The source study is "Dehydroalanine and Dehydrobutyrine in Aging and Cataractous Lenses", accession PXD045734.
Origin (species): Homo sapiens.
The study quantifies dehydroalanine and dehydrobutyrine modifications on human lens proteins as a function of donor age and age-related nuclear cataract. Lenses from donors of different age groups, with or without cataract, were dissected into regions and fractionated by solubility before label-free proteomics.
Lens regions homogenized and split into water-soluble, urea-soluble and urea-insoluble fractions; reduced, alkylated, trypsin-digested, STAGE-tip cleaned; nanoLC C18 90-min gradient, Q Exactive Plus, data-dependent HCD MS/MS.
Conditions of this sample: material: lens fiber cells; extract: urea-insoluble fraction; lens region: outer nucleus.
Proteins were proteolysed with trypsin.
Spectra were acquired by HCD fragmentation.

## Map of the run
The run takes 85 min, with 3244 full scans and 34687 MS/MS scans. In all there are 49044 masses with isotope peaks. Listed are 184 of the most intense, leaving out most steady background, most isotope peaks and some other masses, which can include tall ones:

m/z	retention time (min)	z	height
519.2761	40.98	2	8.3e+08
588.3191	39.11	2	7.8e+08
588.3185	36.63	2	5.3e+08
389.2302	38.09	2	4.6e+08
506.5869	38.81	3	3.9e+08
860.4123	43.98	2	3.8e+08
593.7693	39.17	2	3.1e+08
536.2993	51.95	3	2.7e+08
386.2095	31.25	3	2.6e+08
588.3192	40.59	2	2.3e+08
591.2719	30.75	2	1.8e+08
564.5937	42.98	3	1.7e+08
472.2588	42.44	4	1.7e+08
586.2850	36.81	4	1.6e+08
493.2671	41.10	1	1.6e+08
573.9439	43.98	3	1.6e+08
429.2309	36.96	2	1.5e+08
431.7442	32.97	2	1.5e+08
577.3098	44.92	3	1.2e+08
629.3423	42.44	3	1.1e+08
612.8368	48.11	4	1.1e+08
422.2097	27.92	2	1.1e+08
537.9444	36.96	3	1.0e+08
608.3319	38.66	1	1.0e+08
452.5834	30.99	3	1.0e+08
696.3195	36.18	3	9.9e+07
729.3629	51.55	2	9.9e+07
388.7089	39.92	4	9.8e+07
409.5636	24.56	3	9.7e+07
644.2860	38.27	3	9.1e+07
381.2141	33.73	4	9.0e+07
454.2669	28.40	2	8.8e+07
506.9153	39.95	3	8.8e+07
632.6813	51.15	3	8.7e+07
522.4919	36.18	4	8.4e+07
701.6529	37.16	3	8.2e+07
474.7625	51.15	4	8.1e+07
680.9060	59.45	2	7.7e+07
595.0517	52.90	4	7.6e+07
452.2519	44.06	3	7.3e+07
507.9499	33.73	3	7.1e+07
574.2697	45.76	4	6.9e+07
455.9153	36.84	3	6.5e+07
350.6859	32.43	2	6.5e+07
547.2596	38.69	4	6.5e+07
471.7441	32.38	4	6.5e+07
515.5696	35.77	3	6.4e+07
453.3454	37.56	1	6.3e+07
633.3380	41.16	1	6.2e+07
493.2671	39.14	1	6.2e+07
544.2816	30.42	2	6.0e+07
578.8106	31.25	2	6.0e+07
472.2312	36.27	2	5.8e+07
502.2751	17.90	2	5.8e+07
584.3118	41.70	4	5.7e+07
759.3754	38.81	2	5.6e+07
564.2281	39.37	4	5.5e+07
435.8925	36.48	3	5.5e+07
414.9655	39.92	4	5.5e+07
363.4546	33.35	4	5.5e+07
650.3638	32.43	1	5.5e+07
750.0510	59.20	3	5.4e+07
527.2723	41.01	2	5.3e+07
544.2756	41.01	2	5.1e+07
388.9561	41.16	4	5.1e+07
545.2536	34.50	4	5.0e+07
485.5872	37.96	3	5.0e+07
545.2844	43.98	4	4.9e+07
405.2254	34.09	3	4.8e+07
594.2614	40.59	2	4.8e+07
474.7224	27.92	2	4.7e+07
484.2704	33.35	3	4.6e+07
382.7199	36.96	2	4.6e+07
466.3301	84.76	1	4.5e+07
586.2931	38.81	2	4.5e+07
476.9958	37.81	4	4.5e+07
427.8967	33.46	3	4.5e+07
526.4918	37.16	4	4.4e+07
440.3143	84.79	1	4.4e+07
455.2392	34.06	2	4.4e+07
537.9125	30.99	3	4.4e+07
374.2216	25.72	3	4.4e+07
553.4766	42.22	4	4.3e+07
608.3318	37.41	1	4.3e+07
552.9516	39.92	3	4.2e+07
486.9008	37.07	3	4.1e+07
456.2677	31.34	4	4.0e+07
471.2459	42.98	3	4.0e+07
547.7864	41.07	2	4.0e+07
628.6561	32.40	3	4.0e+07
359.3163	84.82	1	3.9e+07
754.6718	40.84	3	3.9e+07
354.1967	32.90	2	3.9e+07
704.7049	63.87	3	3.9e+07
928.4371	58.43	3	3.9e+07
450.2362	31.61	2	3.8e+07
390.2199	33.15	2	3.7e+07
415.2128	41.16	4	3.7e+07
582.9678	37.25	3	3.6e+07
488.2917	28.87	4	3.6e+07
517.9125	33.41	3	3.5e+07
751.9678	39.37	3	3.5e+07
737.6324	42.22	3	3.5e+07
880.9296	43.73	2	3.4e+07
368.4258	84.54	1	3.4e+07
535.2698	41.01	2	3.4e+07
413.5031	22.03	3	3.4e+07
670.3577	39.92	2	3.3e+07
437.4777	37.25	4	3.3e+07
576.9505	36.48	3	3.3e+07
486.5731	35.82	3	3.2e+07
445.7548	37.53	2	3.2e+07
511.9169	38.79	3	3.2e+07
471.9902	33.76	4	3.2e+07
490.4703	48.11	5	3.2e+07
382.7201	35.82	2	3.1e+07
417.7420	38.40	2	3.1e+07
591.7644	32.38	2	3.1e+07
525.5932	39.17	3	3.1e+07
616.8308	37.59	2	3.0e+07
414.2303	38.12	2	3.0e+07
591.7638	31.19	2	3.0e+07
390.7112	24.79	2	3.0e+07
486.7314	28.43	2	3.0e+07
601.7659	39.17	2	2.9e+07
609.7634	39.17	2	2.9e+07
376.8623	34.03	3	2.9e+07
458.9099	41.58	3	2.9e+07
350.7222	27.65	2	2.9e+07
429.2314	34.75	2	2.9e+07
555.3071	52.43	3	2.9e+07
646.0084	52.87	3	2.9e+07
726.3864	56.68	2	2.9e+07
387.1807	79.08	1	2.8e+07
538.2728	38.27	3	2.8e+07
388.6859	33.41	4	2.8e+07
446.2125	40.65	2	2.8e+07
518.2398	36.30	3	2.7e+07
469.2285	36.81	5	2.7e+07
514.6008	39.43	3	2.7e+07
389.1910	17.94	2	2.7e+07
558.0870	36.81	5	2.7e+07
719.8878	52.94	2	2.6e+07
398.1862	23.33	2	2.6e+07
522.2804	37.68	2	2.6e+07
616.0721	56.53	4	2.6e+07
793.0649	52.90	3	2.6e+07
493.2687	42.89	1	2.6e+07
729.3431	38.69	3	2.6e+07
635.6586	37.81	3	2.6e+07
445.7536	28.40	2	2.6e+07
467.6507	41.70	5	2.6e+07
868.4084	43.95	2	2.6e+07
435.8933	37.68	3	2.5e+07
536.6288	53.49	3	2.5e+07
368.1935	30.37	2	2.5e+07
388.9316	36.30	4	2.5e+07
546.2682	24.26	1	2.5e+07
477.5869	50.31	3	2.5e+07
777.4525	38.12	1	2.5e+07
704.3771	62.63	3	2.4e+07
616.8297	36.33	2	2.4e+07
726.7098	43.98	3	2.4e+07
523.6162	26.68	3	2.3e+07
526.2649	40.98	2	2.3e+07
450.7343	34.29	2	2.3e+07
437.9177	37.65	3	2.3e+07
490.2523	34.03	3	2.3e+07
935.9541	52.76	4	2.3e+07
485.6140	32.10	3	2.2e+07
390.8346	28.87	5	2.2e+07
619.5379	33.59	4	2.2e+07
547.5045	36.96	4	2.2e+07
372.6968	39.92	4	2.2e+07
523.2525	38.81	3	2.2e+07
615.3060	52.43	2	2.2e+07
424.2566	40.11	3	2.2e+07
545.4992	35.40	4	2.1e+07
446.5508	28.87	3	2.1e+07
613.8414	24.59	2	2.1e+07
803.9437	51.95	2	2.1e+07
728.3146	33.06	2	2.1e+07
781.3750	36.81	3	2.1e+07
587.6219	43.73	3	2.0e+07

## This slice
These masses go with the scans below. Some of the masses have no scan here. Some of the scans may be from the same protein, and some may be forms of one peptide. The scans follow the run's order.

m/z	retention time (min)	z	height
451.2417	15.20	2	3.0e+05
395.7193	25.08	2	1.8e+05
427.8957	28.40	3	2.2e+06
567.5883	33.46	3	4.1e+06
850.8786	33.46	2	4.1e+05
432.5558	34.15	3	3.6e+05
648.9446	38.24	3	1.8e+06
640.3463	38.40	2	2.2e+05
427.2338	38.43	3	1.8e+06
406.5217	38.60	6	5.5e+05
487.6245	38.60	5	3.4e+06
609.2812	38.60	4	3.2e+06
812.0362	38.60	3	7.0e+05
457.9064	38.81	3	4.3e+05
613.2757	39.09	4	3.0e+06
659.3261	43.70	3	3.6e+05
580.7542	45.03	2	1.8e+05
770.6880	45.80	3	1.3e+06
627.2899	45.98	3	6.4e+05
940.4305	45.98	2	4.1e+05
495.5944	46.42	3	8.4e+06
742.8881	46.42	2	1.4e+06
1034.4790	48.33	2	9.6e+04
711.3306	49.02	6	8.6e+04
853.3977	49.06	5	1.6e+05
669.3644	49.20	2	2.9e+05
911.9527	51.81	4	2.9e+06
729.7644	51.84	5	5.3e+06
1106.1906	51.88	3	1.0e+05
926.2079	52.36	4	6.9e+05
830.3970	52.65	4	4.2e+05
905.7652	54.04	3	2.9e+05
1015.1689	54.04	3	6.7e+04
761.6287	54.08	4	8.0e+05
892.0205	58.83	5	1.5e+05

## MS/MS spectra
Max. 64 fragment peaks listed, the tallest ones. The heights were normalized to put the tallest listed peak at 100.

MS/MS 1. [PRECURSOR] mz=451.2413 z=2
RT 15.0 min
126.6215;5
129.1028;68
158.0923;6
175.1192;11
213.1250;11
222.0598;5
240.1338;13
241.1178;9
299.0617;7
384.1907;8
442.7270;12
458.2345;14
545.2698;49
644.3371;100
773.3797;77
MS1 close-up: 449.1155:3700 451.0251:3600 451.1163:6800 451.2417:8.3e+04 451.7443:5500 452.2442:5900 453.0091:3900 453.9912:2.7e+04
Proposed sequence: KQ[Deamidated]Q[Deamidated]KDPR
Confidence in the match: good, 85%
Alternatives: KEDPGSLR (speculative, 10%)
Protein: Coiled-coil domain-containing protein 191 (CCDC191, Q8NCU4)
Marked peaks (best match): 644.3371 is y5; 773.3797 is y6; 240.1338 is b2-H2O; 442.7270 is precursor-NH3++; 175.1192 is y1; 241.1178 is b2-NH3; 158.0923 is y1-NH3

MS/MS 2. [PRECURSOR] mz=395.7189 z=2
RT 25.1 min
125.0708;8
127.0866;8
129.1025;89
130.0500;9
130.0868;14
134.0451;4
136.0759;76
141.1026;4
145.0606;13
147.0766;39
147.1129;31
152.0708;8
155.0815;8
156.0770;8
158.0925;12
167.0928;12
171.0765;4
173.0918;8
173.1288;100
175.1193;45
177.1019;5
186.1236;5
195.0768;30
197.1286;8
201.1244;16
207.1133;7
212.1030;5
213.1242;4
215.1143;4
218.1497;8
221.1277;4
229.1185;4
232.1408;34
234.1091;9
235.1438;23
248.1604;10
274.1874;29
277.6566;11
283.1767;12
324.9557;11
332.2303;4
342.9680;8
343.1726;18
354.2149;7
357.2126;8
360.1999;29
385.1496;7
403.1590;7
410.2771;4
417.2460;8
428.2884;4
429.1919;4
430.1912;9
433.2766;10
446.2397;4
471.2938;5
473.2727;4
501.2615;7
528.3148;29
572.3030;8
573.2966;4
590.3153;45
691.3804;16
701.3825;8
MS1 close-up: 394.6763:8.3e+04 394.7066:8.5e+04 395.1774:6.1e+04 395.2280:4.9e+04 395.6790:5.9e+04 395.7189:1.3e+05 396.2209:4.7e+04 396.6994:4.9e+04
Proposed sequence: SLKVESGA
Confidence in the match: firm, 98%
Alternatives: none found
Protein: Beta-crystallin A3 (CRYBA1, P05813)
Marked peaks: 173.1288 is a2; 590.3153 is y6; 147.0766 is y2; 201.1244 is b2; 234.1091 is y3; 701.3825 is b7; 357.2126 is int KVE; 572.3030 is y6-H2O; 410.2771 is b4-H2O; 428.2884 is b4

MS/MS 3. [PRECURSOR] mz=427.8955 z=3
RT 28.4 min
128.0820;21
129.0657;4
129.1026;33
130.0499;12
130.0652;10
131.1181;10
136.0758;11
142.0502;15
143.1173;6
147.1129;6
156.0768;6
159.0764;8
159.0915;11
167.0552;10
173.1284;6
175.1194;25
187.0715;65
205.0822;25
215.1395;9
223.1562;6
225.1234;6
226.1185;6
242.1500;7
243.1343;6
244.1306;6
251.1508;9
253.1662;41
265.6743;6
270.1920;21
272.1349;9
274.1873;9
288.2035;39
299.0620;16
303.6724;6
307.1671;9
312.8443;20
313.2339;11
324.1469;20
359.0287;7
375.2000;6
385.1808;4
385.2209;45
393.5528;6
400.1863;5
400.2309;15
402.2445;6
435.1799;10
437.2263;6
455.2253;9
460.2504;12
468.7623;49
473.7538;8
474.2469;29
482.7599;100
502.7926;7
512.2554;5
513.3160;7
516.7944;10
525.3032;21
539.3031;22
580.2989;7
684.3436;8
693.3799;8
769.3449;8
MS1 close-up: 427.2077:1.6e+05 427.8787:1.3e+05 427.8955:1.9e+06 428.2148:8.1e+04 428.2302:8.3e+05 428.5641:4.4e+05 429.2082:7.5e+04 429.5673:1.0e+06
Proposed sequence: no confident match

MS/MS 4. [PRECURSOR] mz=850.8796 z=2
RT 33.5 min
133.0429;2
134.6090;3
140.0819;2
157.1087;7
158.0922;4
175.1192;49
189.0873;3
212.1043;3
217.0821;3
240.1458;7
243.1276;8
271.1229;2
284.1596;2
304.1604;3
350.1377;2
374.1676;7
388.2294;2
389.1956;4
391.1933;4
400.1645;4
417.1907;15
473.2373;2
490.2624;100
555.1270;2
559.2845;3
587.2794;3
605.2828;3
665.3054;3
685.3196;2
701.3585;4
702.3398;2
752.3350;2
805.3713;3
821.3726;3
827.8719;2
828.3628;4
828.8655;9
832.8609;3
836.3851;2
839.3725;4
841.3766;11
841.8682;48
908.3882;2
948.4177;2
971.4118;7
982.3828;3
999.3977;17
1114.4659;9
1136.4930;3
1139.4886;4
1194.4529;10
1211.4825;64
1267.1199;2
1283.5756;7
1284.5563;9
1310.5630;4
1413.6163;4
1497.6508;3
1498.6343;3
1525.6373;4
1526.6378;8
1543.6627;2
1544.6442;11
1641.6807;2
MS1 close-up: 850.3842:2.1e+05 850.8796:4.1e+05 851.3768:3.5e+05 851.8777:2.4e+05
Proposed sequence: RMEFTSSC[Carbamidomethyl]PN[Deamidated]VSER
Confidence in the match: firm, 99%
Alternatives: none found
Protein: Beta-crystallin A3 (CRYBA1, P05813)
Marked peaks: 490.2624 is y4; 1211.4825 is b10; 175.1192 is y1; 841.8682 is precursor-H2O++; 999.3977 is b8; 417.1907 is b3; 1544.6442 is y13; 1194.4529 is b10-NH3; 1284.5563 is y11; 1526.6378 is b13; 971.4118 is a8; 157.1087 is y1-H2O; 374.1676 is y3-NH3; 391.1933 is y3; 839.3725 is b7; 389.1956 is a3; 1413.6163 is y12; 400.1645 is b3-NH3; 1310.5630 is b11; 158.0922 is y1-NH3; 665.3054 is b5; 605.2828 is y5; 217.0821 is int SE; 982.3828 is b8-NH3; 821.3726 is b7-H2O; 587.2794 is y5-H2O; 1498.6343 is a13; 304.1604 is y2; 189.0873 is int TS; 685.3196 is y6-NH3; 271.1229 is b2-NH3; 133.0429 is Imm-C(cam); 473.2373 is y4-NH3; 702.3398 is y6; 752.3350 is b6

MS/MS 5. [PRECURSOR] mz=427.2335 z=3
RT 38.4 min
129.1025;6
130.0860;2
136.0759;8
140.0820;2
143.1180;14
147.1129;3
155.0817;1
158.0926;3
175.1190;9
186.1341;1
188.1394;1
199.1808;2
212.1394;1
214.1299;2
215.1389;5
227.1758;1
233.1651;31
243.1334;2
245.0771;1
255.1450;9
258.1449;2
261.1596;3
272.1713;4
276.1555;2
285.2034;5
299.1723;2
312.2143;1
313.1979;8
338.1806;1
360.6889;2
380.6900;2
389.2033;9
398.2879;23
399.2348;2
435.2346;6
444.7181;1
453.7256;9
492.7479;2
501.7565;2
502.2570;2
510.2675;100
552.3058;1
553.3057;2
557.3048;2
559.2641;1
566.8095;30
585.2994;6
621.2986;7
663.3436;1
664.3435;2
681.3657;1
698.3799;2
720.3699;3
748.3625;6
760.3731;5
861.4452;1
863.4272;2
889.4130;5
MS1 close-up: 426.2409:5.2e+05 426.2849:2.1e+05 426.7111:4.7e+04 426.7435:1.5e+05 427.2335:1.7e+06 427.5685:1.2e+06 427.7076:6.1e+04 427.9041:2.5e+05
Proposed sequence: FILERGEYPR
Confidence in the match: firm, 99%
Alternatives: none found
Protein: Beta-crystallin A3 (CRYBA1, P05813)
Marked peaks: 510.2675 is y8++; 233.1651 is a2; 566.8095 is y9++; 453.7256 is y7++; 175.1190 is y1; 389.2033 is y6++; 255.1450 is y2-NH3; 136.0759 is Imm-Y; 621.2986 is y5; 435.2346 is y3; 889.4130 is y7-NH3; 215.1389 is int LE-CO; 760.3731 is y6-NH3; 272.1713 is y2; 261.1596 is b2; 158.0926 is y1-NH3; 243.1334 is int LE; 502.2570 is y8-NH3++ iso1; 380.6900 is y6-NH3++; 199.1808 is int IL-CO; 214.1299 is int RG; 501.7565 is y8-NH3++; 399.2348 is int LER; 444.7181 is y7-H2O++; 227.1758 is int IL; 186.1341 is int RG-CO

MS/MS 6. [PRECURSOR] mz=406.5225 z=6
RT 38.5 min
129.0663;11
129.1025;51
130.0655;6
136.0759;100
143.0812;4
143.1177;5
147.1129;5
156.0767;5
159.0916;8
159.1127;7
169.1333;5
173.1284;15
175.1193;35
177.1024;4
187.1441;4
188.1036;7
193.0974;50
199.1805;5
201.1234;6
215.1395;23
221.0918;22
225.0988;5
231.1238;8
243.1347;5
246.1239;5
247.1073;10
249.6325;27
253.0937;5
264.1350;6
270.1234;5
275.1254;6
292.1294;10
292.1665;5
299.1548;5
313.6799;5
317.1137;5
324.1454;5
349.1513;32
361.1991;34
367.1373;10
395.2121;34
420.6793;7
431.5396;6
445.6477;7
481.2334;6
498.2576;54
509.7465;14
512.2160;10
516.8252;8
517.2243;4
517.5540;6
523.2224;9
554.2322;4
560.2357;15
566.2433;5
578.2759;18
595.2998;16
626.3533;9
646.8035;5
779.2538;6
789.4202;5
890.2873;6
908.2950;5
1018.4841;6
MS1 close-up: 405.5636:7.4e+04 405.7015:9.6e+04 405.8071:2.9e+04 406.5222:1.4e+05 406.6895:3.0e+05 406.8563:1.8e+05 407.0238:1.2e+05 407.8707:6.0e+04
Proposed sequence: GYQYILEC[Carbamidomethyl]DHHGGDYKHWR
Confidence in the match: firm, 99%
Alternatives: none found
Protein: Beta-crystallin A3 (CRYBA1, P05813)
Marked peaks: 136.0759 is Imm-Y; 498.2576 is y3; 193.0974 is a2; 175.1193 is y1; 361.1991 is y2; 395.2121 is y5++; 349.1513 is b3; 249.6325 is y3++; 215.1395 is int LE-CO; 221.0918 is b2; 578.2759 is y9++; 509.7465 is y8++; 512.2160 is b4; 292.1294 is int YQ; 367.1373 is int HGGD; 626.3533 is y4; 523.2224 is y12+++; 159.0916 is Imm-W; 275.1254 is int HH; 1018.4841 is y8; 264.1350 is int YQ-CO; 481.2334 is y7++; 431.5396 is y10+++; 566.2433 is y13+++; 789.4202 is y5; 313.6799 is y4++; 253.0937 is int DH; 243.1347 is int LE; 292.1665 is int YK; 324.1454 is int HW; 646.8035 is y10++; 225.0988 is int DH-CO

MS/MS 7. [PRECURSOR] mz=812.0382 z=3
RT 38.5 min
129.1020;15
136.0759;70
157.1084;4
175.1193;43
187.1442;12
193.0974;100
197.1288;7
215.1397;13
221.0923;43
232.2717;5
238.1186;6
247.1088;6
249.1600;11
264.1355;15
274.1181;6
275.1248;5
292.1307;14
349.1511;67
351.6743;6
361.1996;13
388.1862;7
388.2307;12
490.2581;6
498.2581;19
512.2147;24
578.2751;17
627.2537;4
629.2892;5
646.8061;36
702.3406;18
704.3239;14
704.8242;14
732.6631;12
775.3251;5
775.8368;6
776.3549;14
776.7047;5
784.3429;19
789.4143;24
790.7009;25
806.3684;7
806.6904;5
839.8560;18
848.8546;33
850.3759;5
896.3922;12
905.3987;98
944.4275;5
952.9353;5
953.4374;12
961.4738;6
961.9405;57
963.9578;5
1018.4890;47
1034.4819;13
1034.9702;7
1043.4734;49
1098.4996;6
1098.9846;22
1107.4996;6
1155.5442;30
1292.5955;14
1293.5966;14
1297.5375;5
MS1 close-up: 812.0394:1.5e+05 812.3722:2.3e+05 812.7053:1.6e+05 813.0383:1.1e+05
The same neutral mass as scan 6, in a different charge state and at about the same time. Shared peaks include scan 6's b4, y1, y2, y3, y5, y8, y9++ and y10++.
Proposed sequence: GYQYILEC[Carbamidomethyl]DHHGGDYKHWR
Confidence in the match: firm, 99%
Alternatives: none found
Protein: Beta-crystallin A3 (CRYBA1, P05813)
Marked peaks: 193.0974 is a2; 905.3987 is y14++; 136.0759 is Imm-Y; 349.1511 is b3; 961.9405 is y15++; 1043.4734 is y16++; 1018.4890 is y8; 175.1193 is y1; 221.0923 is b2; 646.8061 is y10++; 848.8546 is y13++; 1155.5442 is y9; 512.2147 is b4; 789.4143 is y5; 1098.9846 is y17-NH3++; 498.2581 is y3; 784.3429 is y12++; 839.8560 is y13-H2O++; 578.2751 is y9++; 264.1355 is int YQ-CO; 704.8242 is y11++ iso1; 292.1307 is int YQ; 1293.5966 is y10 iso1; 1292.5955 is y10; 704.3239 is y11++; 361.1996 is y2; 896.3922 is y14-H2O++; 953.4374 is y15-NH3++; 1034.9702 is y16-NH3++; 1098.4996 is y17-H2O++; 1107.4996 is y17++; 961.4738 is y7; 952.9353 is y15-H2O++; 775.3251 is y12-H2O++; 275.1248 is int HH; 944.4275 is y7-NH3; 157.1084 is y1-H2O

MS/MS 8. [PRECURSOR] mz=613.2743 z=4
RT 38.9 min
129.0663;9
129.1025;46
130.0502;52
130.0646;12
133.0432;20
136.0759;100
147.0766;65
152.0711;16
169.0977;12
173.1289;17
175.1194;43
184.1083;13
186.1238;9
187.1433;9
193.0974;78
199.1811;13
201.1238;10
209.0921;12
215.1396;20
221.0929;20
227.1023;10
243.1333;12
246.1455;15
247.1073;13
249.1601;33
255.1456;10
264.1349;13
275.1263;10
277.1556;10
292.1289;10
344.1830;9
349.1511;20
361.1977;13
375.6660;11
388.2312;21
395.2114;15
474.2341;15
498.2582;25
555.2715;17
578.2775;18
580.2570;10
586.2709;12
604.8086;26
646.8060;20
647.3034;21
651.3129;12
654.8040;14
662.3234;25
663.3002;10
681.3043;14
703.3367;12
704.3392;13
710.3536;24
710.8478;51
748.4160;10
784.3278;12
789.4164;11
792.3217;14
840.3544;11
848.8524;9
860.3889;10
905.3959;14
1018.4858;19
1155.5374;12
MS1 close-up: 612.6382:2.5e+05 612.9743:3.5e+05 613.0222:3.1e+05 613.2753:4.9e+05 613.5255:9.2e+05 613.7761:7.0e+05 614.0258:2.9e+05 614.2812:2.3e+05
Proposed sequence: not identified

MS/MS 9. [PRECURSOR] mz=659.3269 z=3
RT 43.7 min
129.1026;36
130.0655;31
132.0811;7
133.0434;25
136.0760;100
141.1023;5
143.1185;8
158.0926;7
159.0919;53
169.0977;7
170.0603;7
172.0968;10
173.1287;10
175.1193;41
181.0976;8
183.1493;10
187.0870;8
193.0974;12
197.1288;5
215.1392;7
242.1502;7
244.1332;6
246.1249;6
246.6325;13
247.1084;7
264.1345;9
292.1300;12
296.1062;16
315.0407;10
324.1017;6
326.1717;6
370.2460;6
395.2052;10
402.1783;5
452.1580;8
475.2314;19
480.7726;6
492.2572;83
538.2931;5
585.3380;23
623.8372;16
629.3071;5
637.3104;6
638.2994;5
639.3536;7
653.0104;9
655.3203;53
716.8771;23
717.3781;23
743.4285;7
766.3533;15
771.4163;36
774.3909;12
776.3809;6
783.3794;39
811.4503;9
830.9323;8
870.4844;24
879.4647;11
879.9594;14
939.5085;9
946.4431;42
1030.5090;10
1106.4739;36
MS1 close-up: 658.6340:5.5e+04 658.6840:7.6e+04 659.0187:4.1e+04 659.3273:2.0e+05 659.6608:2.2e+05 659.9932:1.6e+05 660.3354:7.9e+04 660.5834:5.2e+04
Proposed sequence: KIQSGAWVC[Carbamidomethyl]YQYPGYR
Confidence in the match: firm, 99%
Alternatives: none found
Protein: Beta-crystallin A3 (CRYBA1, P05813)
Marked peaks: 136.0760 is Imm-Y; 492.2572 is y4; 159.0919 is Imm-W; 655.3203 is y5; 946.4431 is y7; 175.1193 is y1; 783.3794 is y6; 1106.4739 is y8; 771.4163 is b7; 133.0434 is Imm-C(cam); 870.4844 is b8; 585.3380 is b6; 475.2314 is y4-NH3; 296.1062 is int C[Carbamidomethyl]Y-CO; 766.3533 is y6-NH3; 246.6325 is y4++; 292.1300 is int YQ; 1030.5090 is b9; 395.2052 is y3; 264.1345 is int YQ-CO; 452.1580 is int C[Carbamidomethyl]YQ; 158.0926 is y1-NH3; 242.1502 is int IQ; 324.1017 is int C[Carbamidomethyl]Y; 370.2460 is b3; 638.2994 is y5-NH3; 402.1783 is int SGAW

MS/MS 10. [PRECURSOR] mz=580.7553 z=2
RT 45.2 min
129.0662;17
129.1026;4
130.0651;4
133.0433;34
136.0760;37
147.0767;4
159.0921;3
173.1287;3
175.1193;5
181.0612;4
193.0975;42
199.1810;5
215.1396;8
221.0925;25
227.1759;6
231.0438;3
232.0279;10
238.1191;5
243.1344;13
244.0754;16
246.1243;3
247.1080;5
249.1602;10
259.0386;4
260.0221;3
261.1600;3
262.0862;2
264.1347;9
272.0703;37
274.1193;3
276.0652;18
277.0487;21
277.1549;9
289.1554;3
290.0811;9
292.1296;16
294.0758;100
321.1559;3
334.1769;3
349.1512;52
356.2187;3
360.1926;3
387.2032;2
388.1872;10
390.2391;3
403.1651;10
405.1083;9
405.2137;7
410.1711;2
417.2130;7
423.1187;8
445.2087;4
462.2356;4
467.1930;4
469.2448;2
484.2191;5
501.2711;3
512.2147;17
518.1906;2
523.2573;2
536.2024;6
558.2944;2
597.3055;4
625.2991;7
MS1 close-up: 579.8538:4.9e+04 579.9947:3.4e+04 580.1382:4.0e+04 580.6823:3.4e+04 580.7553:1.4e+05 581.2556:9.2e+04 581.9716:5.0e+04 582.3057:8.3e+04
Against scan 6, the neutral mass is about 1273.60 Da lighter. The peaks in common include scan 6's b2, b3 and b4.
Proposed sequence: GYQYILEC[Carbamidomethyl]D
Confidence in the match: firm, 99%
Alternatives: none found
Protein: Beta-crystallin A3 (CRYBA1, P05813)
Marked peaks: 294.0758 is y2; 349.1512 is b3; 193.0975 is a2; 136.0760 is Imm-Y; 272.0703 is int EC[Carbamidomethyl]-H2O; 133.0433 is Imm-C(cam); 221.0925 is b2; 276.0652 is y2-H2O; 512.2147 is b4; 292.1296 is int YQ; 243.1344 is int LE; 403.1651 is int LEC[Carbamidomethyl]; 249.1602 is int YI-CO; 277.1549 is int YI; 405.1083 is y3-H2O; 290.0811 is int EC[Carbamidomethyl]; 264.1347 is int YQ-CO; 215.1396 is int LE-CO; 423.1187 is y3; 405.2137 is int QYI; 625.2991 is b5; 536.2024 is y4; 227.1759 is int IL; 484.2191 is a4; 199.1810 is int IL-CO; 597.3055 is a5; 321.1559 is a3; 390.2391 is int YIL; 356.2187 is int ILE; 518.1906 is y4-H2O; 262.0862 is int EC[Carbamidomethyl]-CO

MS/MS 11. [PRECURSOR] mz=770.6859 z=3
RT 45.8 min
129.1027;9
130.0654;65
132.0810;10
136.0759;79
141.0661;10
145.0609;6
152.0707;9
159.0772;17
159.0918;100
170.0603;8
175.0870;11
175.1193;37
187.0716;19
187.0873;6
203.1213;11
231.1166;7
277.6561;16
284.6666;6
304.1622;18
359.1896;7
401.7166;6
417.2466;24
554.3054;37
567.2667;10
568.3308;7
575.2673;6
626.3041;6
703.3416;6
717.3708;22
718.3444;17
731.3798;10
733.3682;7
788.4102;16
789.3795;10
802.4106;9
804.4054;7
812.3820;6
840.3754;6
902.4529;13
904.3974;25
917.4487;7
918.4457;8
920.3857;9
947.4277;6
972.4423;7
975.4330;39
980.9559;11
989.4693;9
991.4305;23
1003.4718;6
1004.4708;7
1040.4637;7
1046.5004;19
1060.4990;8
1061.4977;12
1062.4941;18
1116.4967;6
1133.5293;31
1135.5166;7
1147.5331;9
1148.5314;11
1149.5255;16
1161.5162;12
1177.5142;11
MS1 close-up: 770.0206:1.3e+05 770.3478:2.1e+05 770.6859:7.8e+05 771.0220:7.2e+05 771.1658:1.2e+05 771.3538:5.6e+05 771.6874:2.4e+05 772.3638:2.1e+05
Proposed sequence: GEYPRWDAW[Oxidation]SGSNAYHIER
Confidence in the match: tentative, 60%
Alternatives: another sequence or form (tentative, 40%)
Protein: Beta-crystallin A3 (CRYBA1, P05813), if the peptide is right
Marked peaks: 159.0918 is Imm-W; 136.0759 is Imm-Y; 975.4330 is b8; 175.1193 is y1; 554.3054 is y4; 1133.5293 is y10; 904.3974 is b7; 417.2466 is y3; 717.3708 is y5; 1046.5004 is y9; 187.0716 is b2; 1062.4941 is y17++; 304.1622 is y2; 159.0772 is a2; 277.6561 is y4++; 788.4102 is y6; 902.4529 is y7; 1177.5142 is b9; 980.9559 is y16++; 567.2667 is y10++; 789.3795 is b6; 989.4693 is y8; 972.4423 is y8-NH3; 359.1896 is y5++; 145.0609 is int SG; 626.3041 is int PRWDA; 1116.4967 is y10-NH3

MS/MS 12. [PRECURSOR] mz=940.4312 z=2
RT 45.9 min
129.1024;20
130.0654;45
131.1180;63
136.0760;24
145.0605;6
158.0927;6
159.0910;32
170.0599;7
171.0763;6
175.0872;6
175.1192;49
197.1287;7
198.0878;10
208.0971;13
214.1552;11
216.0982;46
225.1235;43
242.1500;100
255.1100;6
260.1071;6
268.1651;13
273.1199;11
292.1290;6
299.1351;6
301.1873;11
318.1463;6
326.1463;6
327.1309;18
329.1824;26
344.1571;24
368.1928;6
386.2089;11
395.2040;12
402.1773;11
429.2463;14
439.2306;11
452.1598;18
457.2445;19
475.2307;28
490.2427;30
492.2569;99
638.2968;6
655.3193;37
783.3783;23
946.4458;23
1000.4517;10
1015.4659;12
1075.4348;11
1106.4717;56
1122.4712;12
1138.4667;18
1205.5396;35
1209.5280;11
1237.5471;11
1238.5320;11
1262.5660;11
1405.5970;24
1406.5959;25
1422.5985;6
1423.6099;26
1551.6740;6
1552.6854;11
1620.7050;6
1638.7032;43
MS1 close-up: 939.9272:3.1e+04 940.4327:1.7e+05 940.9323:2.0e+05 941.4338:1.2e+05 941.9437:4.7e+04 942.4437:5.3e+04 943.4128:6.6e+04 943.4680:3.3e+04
Relative to scan 9, the neutral mass is about 96.11 Da lighter. Recurring here: scan 9's y1, y3, y4, y5, y6, y7 and y8.
Proposed sequence: IQSGAW[Dioxidation]VC[Carbamidomethyl]YQYPGYR
Confidence in the match: good, 90%
Alternatives: none found
Protein: Beta-crystallin A3 (CRYBA1, P05813)
Marked peaks: 242.1500 is b2; 492.2569 is y4; 1106.4717 is y8; 175.1192 is y1; 216.0982 is int QS; 1638.7032 is y13; 225.1235 is b2-NH3; 655.3193 is y5; 1205.5396 is y9; 159.0910 is Imm-W; 475.2307 is y4-NH3; 329.1824 is b3; 1423.6099 is y10; 1406.5959 is y10-NH3; 136.0760 is Imm-Y; 344.1571 is int QSGA; 783.3783 is y6; 946.4458 is y7; 457.2445 is b5; 452.1598 is int C[Carbamidomethyl]YQ; 429.2463 is a5; 395.2040 is y3; 1552.6854 is y12 iso1; 273.1199 is int QSG; 301.1873 is a3; 439.2306 is b5-H2O; 214.1552 is a2; 198.0878 is int QS-H2O; 292.1290 is int YQ; 255.1100 is int QSG-H2O; 145.0605 is int SG; 1551.6740 is y12; 158.0927 is y1-NH3; 318.1463 is int W[Dioxidation]V; 260.1071 is int VC[Carbamidomethyl]; 368.1928 is b4-H2O; 638.2968 is y5-NH3; 1620.7050 is y13-H2O

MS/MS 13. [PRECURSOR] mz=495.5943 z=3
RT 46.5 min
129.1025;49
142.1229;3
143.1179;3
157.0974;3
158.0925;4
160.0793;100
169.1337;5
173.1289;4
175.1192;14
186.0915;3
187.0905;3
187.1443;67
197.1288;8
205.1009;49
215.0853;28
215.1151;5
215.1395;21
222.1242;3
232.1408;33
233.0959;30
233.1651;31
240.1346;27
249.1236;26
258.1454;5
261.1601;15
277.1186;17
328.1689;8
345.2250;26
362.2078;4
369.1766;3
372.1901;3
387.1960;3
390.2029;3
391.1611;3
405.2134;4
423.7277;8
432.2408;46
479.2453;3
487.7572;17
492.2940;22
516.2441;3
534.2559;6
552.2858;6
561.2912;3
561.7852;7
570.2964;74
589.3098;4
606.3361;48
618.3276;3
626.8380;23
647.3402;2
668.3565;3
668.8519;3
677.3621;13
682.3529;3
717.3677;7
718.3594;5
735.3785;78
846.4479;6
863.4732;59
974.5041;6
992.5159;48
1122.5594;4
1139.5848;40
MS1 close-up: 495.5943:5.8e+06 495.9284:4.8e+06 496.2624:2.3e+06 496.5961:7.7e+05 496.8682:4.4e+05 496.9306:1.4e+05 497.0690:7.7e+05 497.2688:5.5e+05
Proposed sequence: MTIFEKENFIGR
Confidence in the match: firm, 99%
Alternatives: none found
Protein: Beta-crystallin A3 (CRYBA1, P05813)
Marked peaks: 735.3785 is y6; 570.2964 is y9++; 187.1443 is int TI-CO; 863.4732 is y7; 205.1009 is a2; 992.5159 is y8; 606.3361 is y5; 432.2408 is y7++; 1139.5848 is y9; 232.1408 is y2; 233.1651 is int IF-CO; 233.0959 is b2; 215.0853 is b2-H2O; 240.1346 is int EK-H2O; 345.2250 is y3; 249.1236 is int FE-CO; 626.8380 is y10++; 492.2940 is y4; 215.1395 is int TI; 277.1186 is int FE; 487.7572 is y8-H2O++; 261.1601 is int IF; 175.1192 is y1; 677.3621 is y11++; 423.7277 is y7-NH3++; 328.1689 is b3-H2O; 197.1288 is int TI-H2O; 561.7852 is y9-NH3++; 717.3677 is y6-H2O; 974.5041 is y8-H2O; 534.2559 is int FEKE; 846.4479 is y7-NH3; 258.1454 is int EK; 718.3594 is y6-NH3; 215.1151 is y2-NH3; 362.2078 is int TIF; 158.0925 is y1-NH3; 589.3098 is y5-NH3; 1122.5594 is y9-NH3; 405.2134 is int FEK; 561.2912 is y9-H2O++; 618.3276 is y10-NH3++; 668.8519 is y11-NH3++; 391.1611 is int ENF; 372.1901 is int KEN; 390.2029 is int IFE; 668.3565 is y11-H2O++

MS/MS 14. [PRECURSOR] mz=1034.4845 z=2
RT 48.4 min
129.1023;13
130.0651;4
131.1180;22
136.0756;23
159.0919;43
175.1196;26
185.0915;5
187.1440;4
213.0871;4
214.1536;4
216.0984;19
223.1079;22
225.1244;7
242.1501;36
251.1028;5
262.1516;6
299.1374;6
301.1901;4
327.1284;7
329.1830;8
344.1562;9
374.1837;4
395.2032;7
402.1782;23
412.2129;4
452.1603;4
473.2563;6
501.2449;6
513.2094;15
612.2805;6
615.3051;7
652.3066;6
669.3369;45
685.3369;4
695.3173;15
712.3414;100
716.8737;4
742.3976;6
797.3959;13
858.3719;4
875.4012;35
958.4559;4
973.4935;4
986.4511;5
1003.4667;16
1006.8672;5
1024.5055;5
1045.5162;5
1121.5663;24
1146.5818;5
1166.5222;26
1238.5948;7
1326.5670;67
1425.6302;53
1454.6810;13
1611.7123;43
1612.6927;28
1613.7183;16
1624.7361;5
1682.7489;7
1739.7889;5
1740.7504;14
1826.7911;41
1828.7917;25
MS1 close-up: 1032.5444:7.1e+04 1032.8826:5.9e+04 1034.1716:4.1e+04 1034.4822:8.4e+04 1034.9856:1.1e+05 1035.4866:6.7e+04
Against scan 12, this peptide measures about 188.11 Da heavier. The peaks in common include that scan's b2 and b3. Shifted by that mass: that scan's y10 to 1611.7123 (y12 here), y12 to 1739.7889 (y14 here), y13 to 1826.7911 (y15 here).
Proposed sequence: IQSGAWVC[Carbamidomethyl]YQYPGYRGY
Confidence in the match: firm, 99%
Alternatives: none found
Protein: Beta-crystallin A3 (CRYBA1, P05813)
Marked peaks: 712.3414 is y6; 1326.5670 is y10; 1425.6302 is y11; 159.0919 is Imm-W; 1611.7123 is y12; 1826.7911 is y15; 242.1501 is b2; 875.4012 is y7; 1166.5222 is y9; 402.1782 is int SGAW; 136.0756 is Imm-Y; 216.0984 is int QS; 1003.4667 is y8; 695.3173 is y6-NH3; 344.1562 is int QSGA; 329.1830 is b3; 395.2032 is y3; 225.1244 is b2-NH3; 1682.7489 is y13; 742.3976 is b7; 1739.7889 is y14; 986.4511 is y8-NH3; 858.3719 is y7-NH3; 452.1603 is int C[Carbamidomethyl]YQ; 301.1901 is a3; 214.1536 is a2

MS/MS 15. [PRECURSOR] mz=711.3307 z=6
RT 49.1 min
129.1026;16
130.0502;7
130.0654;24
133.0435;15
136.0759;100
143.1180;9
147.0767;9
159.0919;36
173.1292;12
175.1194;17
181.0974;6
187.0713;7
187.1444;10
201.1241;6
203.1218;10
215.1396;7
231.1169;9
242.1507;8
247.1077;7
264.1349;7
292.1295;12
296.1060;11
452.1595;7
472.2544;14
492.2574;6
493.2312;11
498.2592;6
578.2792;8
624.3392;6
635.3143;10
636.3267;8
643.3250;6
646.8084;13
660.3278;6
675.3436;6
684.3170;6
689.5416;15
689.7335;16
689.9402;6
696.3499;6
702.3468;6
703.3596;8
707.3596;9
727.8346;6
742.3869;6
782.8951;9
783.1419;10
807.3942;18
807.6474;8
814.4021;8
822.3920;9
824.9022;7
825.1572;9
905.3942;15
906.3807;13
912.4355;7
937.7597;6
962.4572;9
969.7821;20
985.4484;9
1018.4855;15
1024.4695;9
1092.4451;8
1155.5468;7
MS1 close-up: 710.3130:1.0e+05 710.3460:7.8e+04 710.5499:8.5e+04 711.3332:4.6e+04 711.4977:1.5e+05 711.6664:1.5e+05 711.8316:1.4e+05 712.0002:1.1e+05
Relative to scan 7, this peptide measures about 1828.85 Da heavier. Recurring here: scan 7's y1, y3, y8, y9, y9++, y10++ and y14++.
Proposed sequence: IQSGAWVC[Carbamidomethyl]YQYPGYRGYQYILEC[Carbamidomethyl]DHHGGDYKHWR
Confidence in the match: good, 90%
Alternatives: none found
Protein: Beta-crystallin A3 (CRYBA1, P05813)
Marked peaks: 136.0759 is Imm-Y; 159.0919 is Imm-W; 969.7821 is y23+++; 175.1194 is y1; 133.0435 is Imm-C(cam); 1018.4855 is y8; 905.3942 is y14++; 646.8084 is y10++; 242.1507 is b2; 578.2792 is y9++; 452.1595 is int C[Carbamidomethyl]YQ; 1155.5468 is y9; 643.3250 is b6; 742.3869 is b7; 498.2592 is y3

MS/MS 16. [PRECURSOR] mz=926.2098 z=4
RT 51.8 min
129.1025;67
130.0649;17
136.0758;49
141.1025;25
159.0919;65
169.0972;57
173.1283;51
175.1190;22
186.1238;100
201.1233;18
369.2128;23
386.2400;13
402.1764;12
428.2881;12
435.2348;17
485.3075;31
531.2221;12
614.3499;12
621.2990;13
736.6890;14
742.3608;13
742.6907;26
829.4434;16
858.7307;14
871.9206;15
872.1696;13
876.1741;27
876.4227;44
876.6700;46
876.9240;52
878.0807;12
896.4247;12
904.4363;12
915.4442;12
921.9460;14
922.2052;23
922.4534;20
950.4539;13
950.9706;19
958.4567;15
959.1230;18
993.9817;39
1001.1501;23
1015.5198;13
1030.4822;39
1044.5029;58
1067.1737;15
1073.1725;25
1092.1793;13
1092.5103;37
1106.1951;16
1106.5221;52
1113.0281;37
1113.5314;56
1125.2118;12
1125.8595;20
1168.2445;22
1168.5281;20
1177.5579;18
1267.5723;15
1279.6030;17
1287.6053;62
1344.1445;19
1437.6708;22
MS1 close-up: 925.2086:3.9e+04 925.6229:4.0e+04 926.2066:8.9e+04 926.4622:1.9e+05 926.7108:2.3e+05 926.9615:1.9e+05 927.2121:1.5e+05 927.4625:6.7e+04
Against scan 5, the neutral mass is about 2422.13 Da heavier. Recurring here: that scan's y1, y3 and y5.
Proposed sequence: SLK[Carbamidomethyl]VESGAWIGYEHTSFC[Carbamidomethyl]GQQFILERGEYPR
Confidence in the match: fair, 80%
Alternatives: [Carbamidomethyl]-SLKVESGAWIGYEHTSFC[Carbamidomethyl]GQQFILERGEYPR (speculative, 10%); another sequence or form (speculative, 10%)
Protein: Beta-crystallin A3 (CRYBA1, P05813)
Marked peaks (best match): 159.0919 is Imm-W; 1287.6053 is y21++; 1044.5029 is y17++; 1113.5314 is y18++ iso1; 876.9240 is y14++; 1106.5221 is y28+++ iso1; 173.1283 is a2; 136.0758 is Imm-Y; 876.6700 is y29++++ iso2; 876.4227 is y29++++ iso1; 993.9817 is y16++; 1113.0281 is y18++; 485.3075 is b4; 876.1741 is y29++++; 742.6907 is y18+++ iso1; 1073.1725 is y27+++; 369.2128 is b3-NH3; 1001.1501 is y25+++; 922.2052 is precursor-NH3++++ iso1; 175.1190 is y1; 1168.5281 is y19-H2O++; 922.4534 is precursor-NH3++++ iso2; 1344.1445 is y22++; 201.1233 is b2; 1177.5579 is y19++; 435.2348 is y3; 829.4434 is b8; 1106.1951 is y28+++; 958.4567 is y23+++; 858.7307 is y21+++; 921.9460 is precursor-NH3++++; 386.2400 is b3; 950.4539 is y15++; 621.2990 is y5; 742.3608 is y18+++; 1015.5198 is b9; 531.2221 is int YEHT; 896.4247 is y22+++; 614.3499 is b5; 402.1764 is int SGAW

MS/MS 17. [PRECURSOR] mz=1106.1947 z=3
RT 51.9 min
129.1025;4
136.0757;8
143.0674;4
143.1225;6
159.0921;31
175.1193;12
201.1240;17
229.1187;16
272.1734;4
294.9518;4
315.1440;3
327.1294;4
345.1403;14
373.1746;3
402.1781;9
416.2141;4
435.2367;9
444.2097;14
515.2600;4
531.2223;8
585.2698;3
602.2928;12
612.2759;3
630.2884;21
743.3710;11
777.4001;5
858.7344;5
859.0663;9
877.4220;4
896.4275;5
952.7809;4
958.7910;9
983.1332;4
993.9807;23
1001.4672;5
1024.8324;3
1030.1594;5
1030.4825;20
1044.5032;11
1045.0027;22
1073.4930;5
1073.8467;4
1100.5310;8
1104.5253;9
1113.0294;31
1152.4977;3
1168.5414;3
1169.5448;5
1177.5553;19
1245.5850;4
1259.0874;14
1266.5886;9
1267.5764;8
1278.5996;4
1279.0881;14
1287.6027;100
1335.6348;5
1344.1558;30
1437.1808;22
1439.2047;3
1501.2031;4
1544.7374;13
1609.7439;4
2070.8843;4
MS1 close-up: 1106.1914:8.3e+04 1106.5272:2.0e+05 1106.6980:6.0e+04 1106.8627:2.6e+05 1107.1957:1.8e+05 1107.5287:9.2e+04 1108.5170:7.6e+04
Compared with scan 5, the neutral mass is about 2036.88 Da heavier. The peaks in common include that scan's y1, y2 and y3.
Proposed sequence: VESGAWIGYEHTSFC[Carbamidomethyl]GQQFILERGEYPR
Confidence in the match: firm, 99%
Alternatives: none found
Protein: Beta-crystallin A3 (CRYBA1, P05813)
Marked peaks: 1287.6027 is y21++; 1113.0294 is y18++; 159.0921 is Imm-W; 1344.1558 is y22++; 993.9807 is y16++; 1437.1808 is y23++; 1045.0027 is y17++ iso1; 630.2884 is b6; 1177.5553 is y19++; 201.1240 is a2; 229.1187 is b2; 444.2097 is b5; 1259.0874 is y20++; 1279.0881 is y21-NH3++; 345.1403 is int ESGA; 1544.7374 is y26++; 602.2928 is a6; 175.1193 is y1; 1044.5032 is y17++; 743.3710 is b7; 402.1781 is int SGAW; 435.2367 is y3; 1104.5253 is y18-NH3++; 136.0757 is Imm-Y; 531.2223 is int YEHT; 1335.6348 is y22-NH3++; 1030.1594 is y26+++; 777.4001 is y6; 1278.5996 is y21-H2O++; 1501.2031 is y25++; 272.1734 is y2; 416.2141 is a5; 315.1440 is int GAW; 612.2759 is b6-H2O; 1168.5414 is y19-H2O++; 373.1746 is b4

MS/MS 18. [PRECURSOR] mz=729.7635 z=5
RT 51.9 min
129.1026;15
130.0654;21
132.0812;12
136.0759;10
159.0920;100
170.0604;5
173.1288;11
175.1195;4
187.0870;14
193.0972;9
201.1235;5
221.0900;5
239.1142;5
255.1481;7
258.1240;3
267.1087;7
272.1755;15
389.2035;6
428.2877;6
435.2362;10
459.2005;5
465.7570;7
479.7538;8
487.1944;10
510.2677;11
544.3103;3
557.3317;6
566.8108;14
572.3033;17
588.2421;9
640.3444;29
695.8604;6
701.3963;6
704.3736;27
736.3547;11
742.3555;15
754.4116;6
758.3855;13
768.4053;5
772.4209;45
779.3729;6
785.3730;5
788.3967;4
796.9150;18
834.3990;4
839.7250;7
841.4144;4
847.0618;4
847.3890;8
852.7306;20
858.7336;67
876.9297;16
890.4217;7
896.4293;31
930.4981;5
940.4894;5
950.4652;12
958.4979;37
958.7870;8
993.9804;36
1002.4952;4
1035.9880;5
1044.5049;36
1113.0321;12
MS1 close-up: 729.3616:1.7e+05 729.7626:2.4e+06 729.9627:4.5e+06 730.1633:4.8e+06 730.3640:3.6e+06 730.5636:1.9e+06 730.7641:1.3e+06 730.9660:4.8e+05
Compared with scan 17, this peptide measures about 328.22 Da heavier. Shared peaks include scan 17's y1, y2, y3, y16++, y17++ and y18++. Shifted by that mass: scan 17's b2 to 557.3317 (b5 here), b5 to 772.4209 (b8 here), b6 to 958.4979 (b9 here).
Proposed sequence: SLKVESGAWIGYEHTSFC[Carbamidomethyl]GQQFILERGEYPR
Confidence in the match: firm, 99%
Alternatives: none found
Protein: Beta-crystallin A3 (CRYBA1, P05813)
Marked peaks: 159.0920 is Imm-W; 858.7336 is y21+++; 772.4209 is b8; 958.4979 is b9; 1044.5049 is y17++; 993.9804 is y16++; 896.4293 is y22+++; 640.3444 is y10++; 704.3736 is y11++; 796.9150 is y13++; 876.9297 is y14++; 272.1755 is y2; 742.3555 is y18+++; 566.8108 is y9++; 950.4652 is y15++; 1113.0321 is y18++; 510.2677 is y8++; 173.1288 is a2; 435.2362 is y3; 136.0759 is Imm-Y; 487.1944 is int GYEH; 479.7538 is b9++; 255.1481 is y2-NH3; 839.7250 is y20+++; 267.1087 is int EH; 389.2035 is y6++; 754.4116 is b8-H2O; 695.8604 is y11-NH3++; 557.3317 is b5; 428.2877 is b4; 1035.9880 is y17-NH3++; 785.3730 is y19+++; 940.4894 is b9-H2O; 239.1142 is int HT; 768.4053 is y12++; 201.1235 is b2; 175.1195 is y1; 788.3967 is y13-NH3++; 1002.4952 is y8-NH3; 258.1240 is int AW

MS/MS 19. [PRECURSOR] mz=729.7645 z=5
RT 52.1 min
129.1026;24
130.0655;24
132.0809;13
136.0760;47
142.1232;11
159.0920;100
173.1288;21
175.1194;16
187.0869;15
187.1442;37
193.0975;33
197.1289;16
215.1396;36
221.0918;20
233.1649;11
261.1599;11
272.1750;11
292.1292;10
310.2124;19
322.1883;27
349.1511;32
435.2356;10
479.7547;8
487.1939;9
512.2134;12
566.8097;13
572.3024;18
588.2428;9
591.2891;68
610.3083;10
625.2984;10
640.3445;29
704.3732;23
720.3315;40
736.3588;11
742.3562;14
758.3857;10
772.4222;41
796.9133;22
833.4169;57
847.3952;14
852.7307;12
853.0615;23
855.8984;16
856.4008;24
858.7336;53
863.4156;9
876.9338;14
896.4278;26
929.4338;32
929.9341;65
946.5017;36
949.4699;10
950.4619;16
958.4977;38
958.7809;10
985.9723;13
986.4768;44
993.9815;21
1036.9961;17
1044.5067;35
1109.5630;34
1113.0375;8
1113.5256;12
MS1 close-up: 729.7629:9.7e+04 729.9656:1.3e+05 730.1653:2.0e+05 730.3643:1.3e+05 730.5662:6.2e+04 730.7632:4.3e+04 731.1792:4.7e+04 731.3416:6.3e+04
The same precursor as scan 18 and at about the same time. Recurring here: scan 18's y14++, y15++, y16++, y17++, y18++, y18+++, y21+++ and y22+++.
Proposed sequence: SLKVESGAWIGYEHTSFC[Carbamidomethyl]GQQFILERGEYPR
Confidence in the match: firm, 99%
Alternatives: none found
Protein: Beta-crystallin A3 (CRYBA1, P05813)
Marked peaks: 159.0920 is Imm-W; 858.7336 is y21+++; 136.0760 is Imm-Y; 772.4222 is b8; 958.4977 is b9; 1044.5067 is y17++; 640.3445 is y10++; 896.4278 is y22+++; 704.3732 is y11++; 796.9133 is y13++; 993.9815 is y16++; 173.1288 is a2; 950.4619 is y15++; 175.1194 is y1; 742.3562 is y18+++; 876.9338 is y14++; 566.8097 is y9++; 272.1750 is y2; 435.2356 is y3; 487.1939 is int GYEH; 479.7547 is b9++; 1113.0375 is y18++
Probably mixed in: GYQYLLEPGDFR (2+), giving 221.0918 is b2; 322.1883 is y2; 349.1511 is b3; 512.2134 is b4; 591.2891 is y5; 625.2984 is b5; 720.3315 is y6; 833.4169 is y7; 946.5017 is y8; 1109.5630 is y9

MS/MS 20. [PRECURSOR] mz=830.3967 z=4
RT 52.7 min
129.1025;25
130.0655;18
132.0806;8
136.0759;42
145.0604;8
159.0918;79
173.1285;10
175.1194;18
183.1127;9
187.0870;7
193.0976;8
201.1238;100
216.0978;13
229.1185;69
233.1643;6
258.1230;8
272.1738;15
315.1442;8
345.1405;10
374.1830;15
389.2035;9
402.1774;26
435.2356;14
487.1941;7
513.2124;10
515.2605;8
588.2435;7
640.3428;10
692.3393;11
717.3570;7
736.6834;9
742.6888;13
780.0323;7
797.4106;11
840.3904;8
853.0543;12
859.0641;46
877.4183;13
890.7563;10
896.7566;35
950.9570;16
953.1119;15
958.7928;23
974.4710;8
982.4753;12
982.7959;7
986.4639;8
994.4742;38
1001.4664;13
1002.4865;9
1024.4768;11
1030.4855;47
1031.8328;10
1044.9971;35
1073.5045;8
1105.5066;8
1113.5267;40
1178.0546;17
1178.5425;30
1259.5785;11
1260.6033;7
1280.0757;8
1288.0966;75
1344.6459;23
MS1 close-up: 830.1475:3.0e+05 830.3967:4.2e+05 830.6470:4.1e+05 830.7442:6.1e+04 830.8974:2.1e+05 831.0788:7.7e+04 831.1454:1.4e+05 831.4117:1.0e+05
Proposed sequence: VESGAWIGYEHTSFC[Carbamidomethyl]GQQ[Deamidated]FILERGEYPR via the M+1 peak
Confidence in the match: tentative, 50%
Alternatives: VESGAWIGYEHTSFC[Carbamidomethyl]GQ[Deamidated]QFILERGEYPR via the M+1 peak (tentative, 40%); another sequence or form (speculative, 10%)
Protein: Beta-crystallin A3 (CRYBA1, P05813)
Marked peaks (best match): 201.1238 is a2; 159.0918 is Imm-W; 1288.0966 is y21++; 229.1185 is b2; 1030.4855 is y26+++; 859.0641 is y21+++; 136.0759 is Imm-Y; 1113.5267 is y18++; 994.4742 is y16++; 1044.9971 is y17++; 896.7566 is y22+++; 402.1774 is int SGAW; 958.7928 is y23+++; 1344.6459 is y22++; 175.1194 is y1; 1178.0546 is y19++; 950.9570 is y15++; 272.1738 is y2; 435.2356 is y3; 742.6888 is y18+++; 877.4183 is y14++; 1001.4664 is y25+++; 216.0978 is int SGA; 982.4753 is y24+++; 797.4106 is y13++; 1259.5785 is y20++; 345.1405 is int ESGA; 640.3428 is y10++; 1002.4865 is y8-NH3; 389.2035 is y6++; 315.1442 is int GAW; 1073.5045 is y27+++; 145.0604 is int SG; 258.1230 is int AW; 487.1941 is int GYEH

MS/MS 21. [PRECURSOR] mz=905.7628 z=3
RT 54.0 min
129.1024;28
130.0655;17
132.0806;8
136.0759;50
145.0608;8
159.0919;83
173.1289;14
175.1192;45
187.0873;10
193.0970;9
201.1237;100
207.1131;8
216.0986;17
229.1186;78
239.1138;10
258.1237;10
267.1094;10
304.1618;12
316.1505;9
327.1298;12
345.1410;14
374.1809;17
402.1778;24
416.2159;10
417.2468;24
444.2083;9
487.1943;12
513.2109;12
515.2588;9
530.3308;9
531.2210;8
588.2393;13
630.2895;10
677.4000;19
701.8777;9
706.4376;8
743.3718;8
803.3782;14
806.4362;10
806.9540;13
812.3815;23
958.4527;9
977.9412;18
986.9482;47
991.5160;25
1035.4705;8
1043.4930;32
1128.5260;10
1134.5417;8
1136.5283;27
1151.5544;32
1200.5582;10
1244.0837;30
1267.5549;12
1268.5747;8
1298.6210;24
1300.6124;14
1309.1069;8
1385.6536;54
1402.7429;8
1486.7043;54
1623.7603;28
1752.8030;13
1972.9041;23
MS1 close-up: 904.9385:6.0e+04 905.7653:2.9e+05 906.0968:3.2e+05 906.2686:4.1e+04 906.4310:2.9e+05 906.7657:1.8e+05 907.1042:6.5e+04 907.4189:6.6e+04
Compared with scan 17, the neutral mass is about 601.30 Da lighter. The peaks in common include scan 17's b2, b5, b6, b7 and y1. Moved by the same mass, divided by the ion's charge: that scan's y18++ to 812.3815 (y13++ here), y21++ to 986.9482 (y16++ here), y22++ to 1043.4930 (y17++ here), y23++ to 1136.5283 (y18++ here), y25++ to 1200.5582 (y20++ here).
Proposed sequence: VESGAWIGYEHTSFC[Carbamidomethyl]GQQ[Deamidated]FILER
Confidence in the match: good, 95%
Alternatives: none found
Protein: Beta-crystallin A3 (CRYBA1, P05813)
Marked peaks: 201.1237 is a2; 159.0919 is Imm-W; 229.1186 is b2; 1486.7043 is y12; 1385.6536 is y11; 136.0759 is Imm-Y; 986.9482 is y16++; 175.1192 is y1; 1151.5544 is y9; 1043.4930 is y17++; 1244.0837 is y21++; 1623.7603 is y13; 1136.5283 is y18++; 991.5160 is y8; 1298.6210 is y10; 417.2468 is y3; 402.1778 is int SGAW; 812.3815 is y13++; 1972.9041 is y16; 677.4000 is y5; 977.9412 is y16-H2O++; 216.0986 is int SGA; 803.3782 is y13-H2O++; 345.1410 is int ESGA; 1752.8030 is y14; 304.1618 is y2; 487.1943 is int GYEH; 416.2159 is a5; 806.4362 is y6; 1200.5582 is y20++; 239.1138 is int HT; 267.1094 is int EH; 258.1237 is int AW; 630.2895 is b6; 530.3308 is y4; 444.2083 is b5; 316.1505 is b3; 145.0608 is int SG; 531.2210 is int YEHT; 743.3718 is b7

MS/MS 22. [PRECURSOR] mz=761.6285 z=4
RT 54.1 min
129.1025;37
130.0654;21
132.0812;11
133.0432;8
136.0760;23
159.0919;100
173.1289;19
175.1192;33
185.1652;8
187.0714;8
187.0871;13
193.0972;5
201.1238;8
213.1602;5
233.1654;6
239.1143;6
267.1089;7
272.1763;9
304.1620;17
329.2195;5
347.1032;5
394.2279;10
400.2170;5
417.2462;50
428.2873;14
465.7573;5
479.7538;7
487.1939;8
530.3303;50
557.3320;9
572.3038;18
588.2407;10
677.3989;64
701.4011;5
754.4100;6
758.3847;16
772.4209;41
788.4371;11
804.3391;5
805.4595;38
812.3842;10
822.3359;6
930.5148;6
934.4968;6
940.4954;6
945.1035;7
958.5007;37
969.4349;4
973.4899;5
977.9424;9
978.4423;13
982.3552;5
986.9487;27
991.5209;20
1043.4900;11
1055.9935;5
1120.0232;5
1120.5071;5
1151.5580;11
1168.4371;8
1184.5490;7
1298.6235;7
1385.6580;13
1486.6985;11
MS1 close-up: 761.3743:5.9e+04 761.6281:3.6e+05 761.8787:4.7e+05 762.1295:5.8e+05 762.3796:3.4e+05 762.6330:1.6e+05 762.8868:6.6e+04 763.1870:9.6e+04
Compared with scan 21, the neutral mass is about 328.22 Da heavier. Recurring here: that scan's y8, y9, y10, y11, y12, y13++, y16++ and y17++. Shifted by that mass: scan 21's b2 to 557.3320 (b5 here), b5 to 772.4209 (b8 here), b6 to 958.5007 (b9 here).
Proposed sequence: SLKVESGAWIGYEHTSFC[Carbamidomethyl]GQ[Deamidated]QFILER
Confidence in the match: good, 95%
Alternatives: none found
Protein: Beta-crystallin A3 (CRYBA1, P05813)
Marked peaks: 159.0919 is Imm-W; 677.3989 is y5; 417.2462 is y3; 530.3303 is y4; 772.4209 is b8; 805.4595 is y6; 958.5007 is b9; 175.1192 is y1; 986.9487 is y16++; 136.0760 is Imm-Y; 991.5209 is y8; 173.1289 is a2; 304.1620 is y2; 428.2873 is b4; 978.4423 is y16-NH3++; 1385.6580 is y11; 1486.6985 is y12; 1043.4900 is y17++; 1151.5580 is y9; 788.4371 is y6-NH3; 394.2279 is y6-H2O++; 812.3842 is y13++; 557.3320 is b5; 977.9424 is y16-H2O++; 487.1939 is int GYEH; 187.0714 is int GQ[Deamidated]; 201.1238 is b2; 133.0432 is Imm-C(cam); 479.7538 is b9++; 267.1089 is int EH; 1298.6235 is y10; 239.1143 is int HT; 940.4954 is b9-H2O; 754.4100 is b8-H2O; 934.4968 is y7; 400.2170 is y3-NH3; 347.1032 is int C[Carbamidomethyl]GQ[Deamidated]; 329.2195 is b3

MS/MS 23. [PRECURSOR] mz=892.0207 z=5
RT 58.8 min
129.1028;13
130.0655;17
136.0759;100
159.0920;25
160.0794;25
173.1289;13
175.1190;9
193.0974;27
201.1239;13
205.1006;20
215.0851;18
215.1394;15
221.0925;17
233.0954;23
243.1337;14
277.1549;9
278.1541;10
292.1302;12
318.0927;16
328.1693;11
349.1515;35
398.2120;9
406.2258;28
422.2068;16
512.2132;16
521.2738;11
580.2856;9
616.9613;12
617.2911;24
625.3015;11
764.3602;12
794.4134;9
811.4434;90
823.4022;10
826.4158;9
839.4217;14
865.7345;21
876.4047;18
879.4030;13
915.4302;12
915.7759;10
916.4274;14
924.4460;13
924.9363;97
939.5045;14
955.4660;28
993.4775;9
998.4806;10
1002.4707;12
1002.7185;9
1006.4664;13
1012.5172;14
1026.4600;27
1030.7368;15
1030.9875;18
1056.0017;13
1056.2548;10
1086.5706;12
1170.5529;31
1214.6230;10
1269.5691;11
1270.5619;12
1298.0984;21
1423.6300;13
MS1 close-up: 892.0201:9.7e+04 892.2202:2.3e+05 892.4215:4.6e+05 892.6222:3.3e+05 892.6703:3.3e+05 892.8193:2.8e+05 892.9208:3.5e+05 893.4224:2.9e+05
Proposed sequence: no reliable match

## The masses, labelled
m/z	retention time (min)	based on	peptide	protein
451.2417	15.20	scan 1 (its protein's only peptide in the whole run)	KQ[Deamidated]Q[Deamidated]KDPR	CCDC191 (rests on one peptide)
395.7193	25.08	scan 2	SLKVESGA	CRYBA1
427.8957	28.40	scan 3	unassigned	-
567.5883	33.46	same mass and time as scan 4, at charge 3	RMEFTSSC[Carbamidomethyl]PN[Deamidated]VSER	CRYBA1
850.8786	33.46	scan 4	RMEFTSSC[Carbamidomethyl]PN[Deamidated]VSER	CRYBA1
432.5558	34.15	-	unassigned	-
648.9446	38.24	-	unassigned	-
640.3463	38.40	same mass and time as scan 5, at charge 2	FILERGEYPR	CRYBA1
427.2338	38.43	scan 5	FILERGEYPR	CRYBA1
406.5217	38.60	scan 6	GYQYILEC[Carbamidomethyl]DHHGGDYKHWR	CRYBA1
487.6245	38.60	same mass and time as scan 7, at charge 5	GYQYILEC[Carbamidomethyl]DHHGGDYKHWR	CRYBA1
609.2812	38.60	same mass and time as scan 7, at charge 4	GYQYILEC[Carbamidomethyl]DHHGGDYKHWR	CRYBA1
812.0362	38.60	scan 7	GYQYILEC[Carbamidomethyl]DHHGGDYKHWR	CRYBA1
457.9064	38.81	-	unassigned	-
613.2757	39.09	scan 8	unassigned	-
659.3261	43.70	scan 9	KIQSGAWVC[Carbamidomethyl]YQYPGYR	CRYBA1
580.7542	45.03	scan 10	GYQYILEC[Carbamidomethyl]D	CRYBA1
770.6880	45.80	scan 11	GEYPRWDAW[Oxidation]SGSNAYHIER (uncertain)	CRYBA1, if the peptide is right
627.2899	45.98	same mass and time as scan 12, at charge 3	IQSGAW[Dioxidation]VC[Carbamidomethyl]YQYPGYR	CRYBA1
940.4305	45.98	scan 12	IQSGAW[Dioxidation]VC[Carbamidomethyl]YQYPGYR	CRYBA1
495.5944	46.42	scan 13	MTIFEKENFIGR	CRYBA1
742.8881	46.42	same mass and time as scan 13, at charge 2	MTIFEKENFIGR	CRYBA1
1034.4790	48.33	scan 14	IQSGAWVC[Carbamidomethyl]YQYPGYRGY	CRYBA1
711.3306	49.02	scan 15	IQSGAWVC[Carbamidomethyl]YQYPGYRGYQYILEC[Carbamidomethyl]DHHGGDYKHWR	CRYBA1
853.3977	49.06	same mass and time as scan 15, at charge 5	IQSGAWVC[Carbamidomethyl]YQYPGYRGYQYILEC[Carbamidomethyl]DHHGGDYKHWR	CRYBA1
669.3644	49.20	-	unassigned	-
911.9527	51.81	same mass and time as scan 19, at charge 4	SLKVESGAWIGYEHTSFC[Carbamidomethyl]GQQFILERGEYPR	CRYBA1
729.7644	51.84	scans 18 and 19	SLKVESGAWIGYEHTSFC[Carbamidomethyl]GQQFILERGEYPR	CRYBA1
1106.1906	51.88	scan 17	VESGAWIGYEHTSFC[Carbamidomethyl]GQQFILERGEYPR	CRYBA1
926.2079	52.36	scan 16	SLK[Carbamidomethyl]VESGAWIGYEHTSFC[Carbamidomethyl]GQQFILERGEYPR (site uncertain)	CRYBA1
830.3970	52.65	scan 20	VESGAWIGYEHTSFC[Carbamidomethyl]GQQ[Deamidated]FILERGEYPR via the M+1 peak (uncertain)	CRYBA1
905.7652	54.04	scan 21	VESGAWIGYEHTSFC[Carbamidomethyl]GQQ[Deamidated]FILER	CRYBA1
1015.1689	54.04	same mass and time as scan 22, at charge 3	SLKVESGAWIGYEHTSFC[Carbamidomethyl]GQ[Deamidated]QFILER	CRYBA1
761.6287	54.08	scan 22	SLKVESGAWIGYEHTSFC[Carbamidomethyl]GQ[Deamidated]QFILER	CRYBA1
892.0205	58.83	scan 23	unassigned	-

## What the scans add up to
- Scans 2, 4, 5, 6, 7, 9, 10, 12, 13, 14, 15, 16, 17, 18, 19, 20, 21 and 22: 14 peptides of Beta-crystallin A3 (CRYBA1, P05813). These scans cover residues 45-58, 65-95, 126-137 and 162-196 of its 215 residues. Scan 11 may belong here too.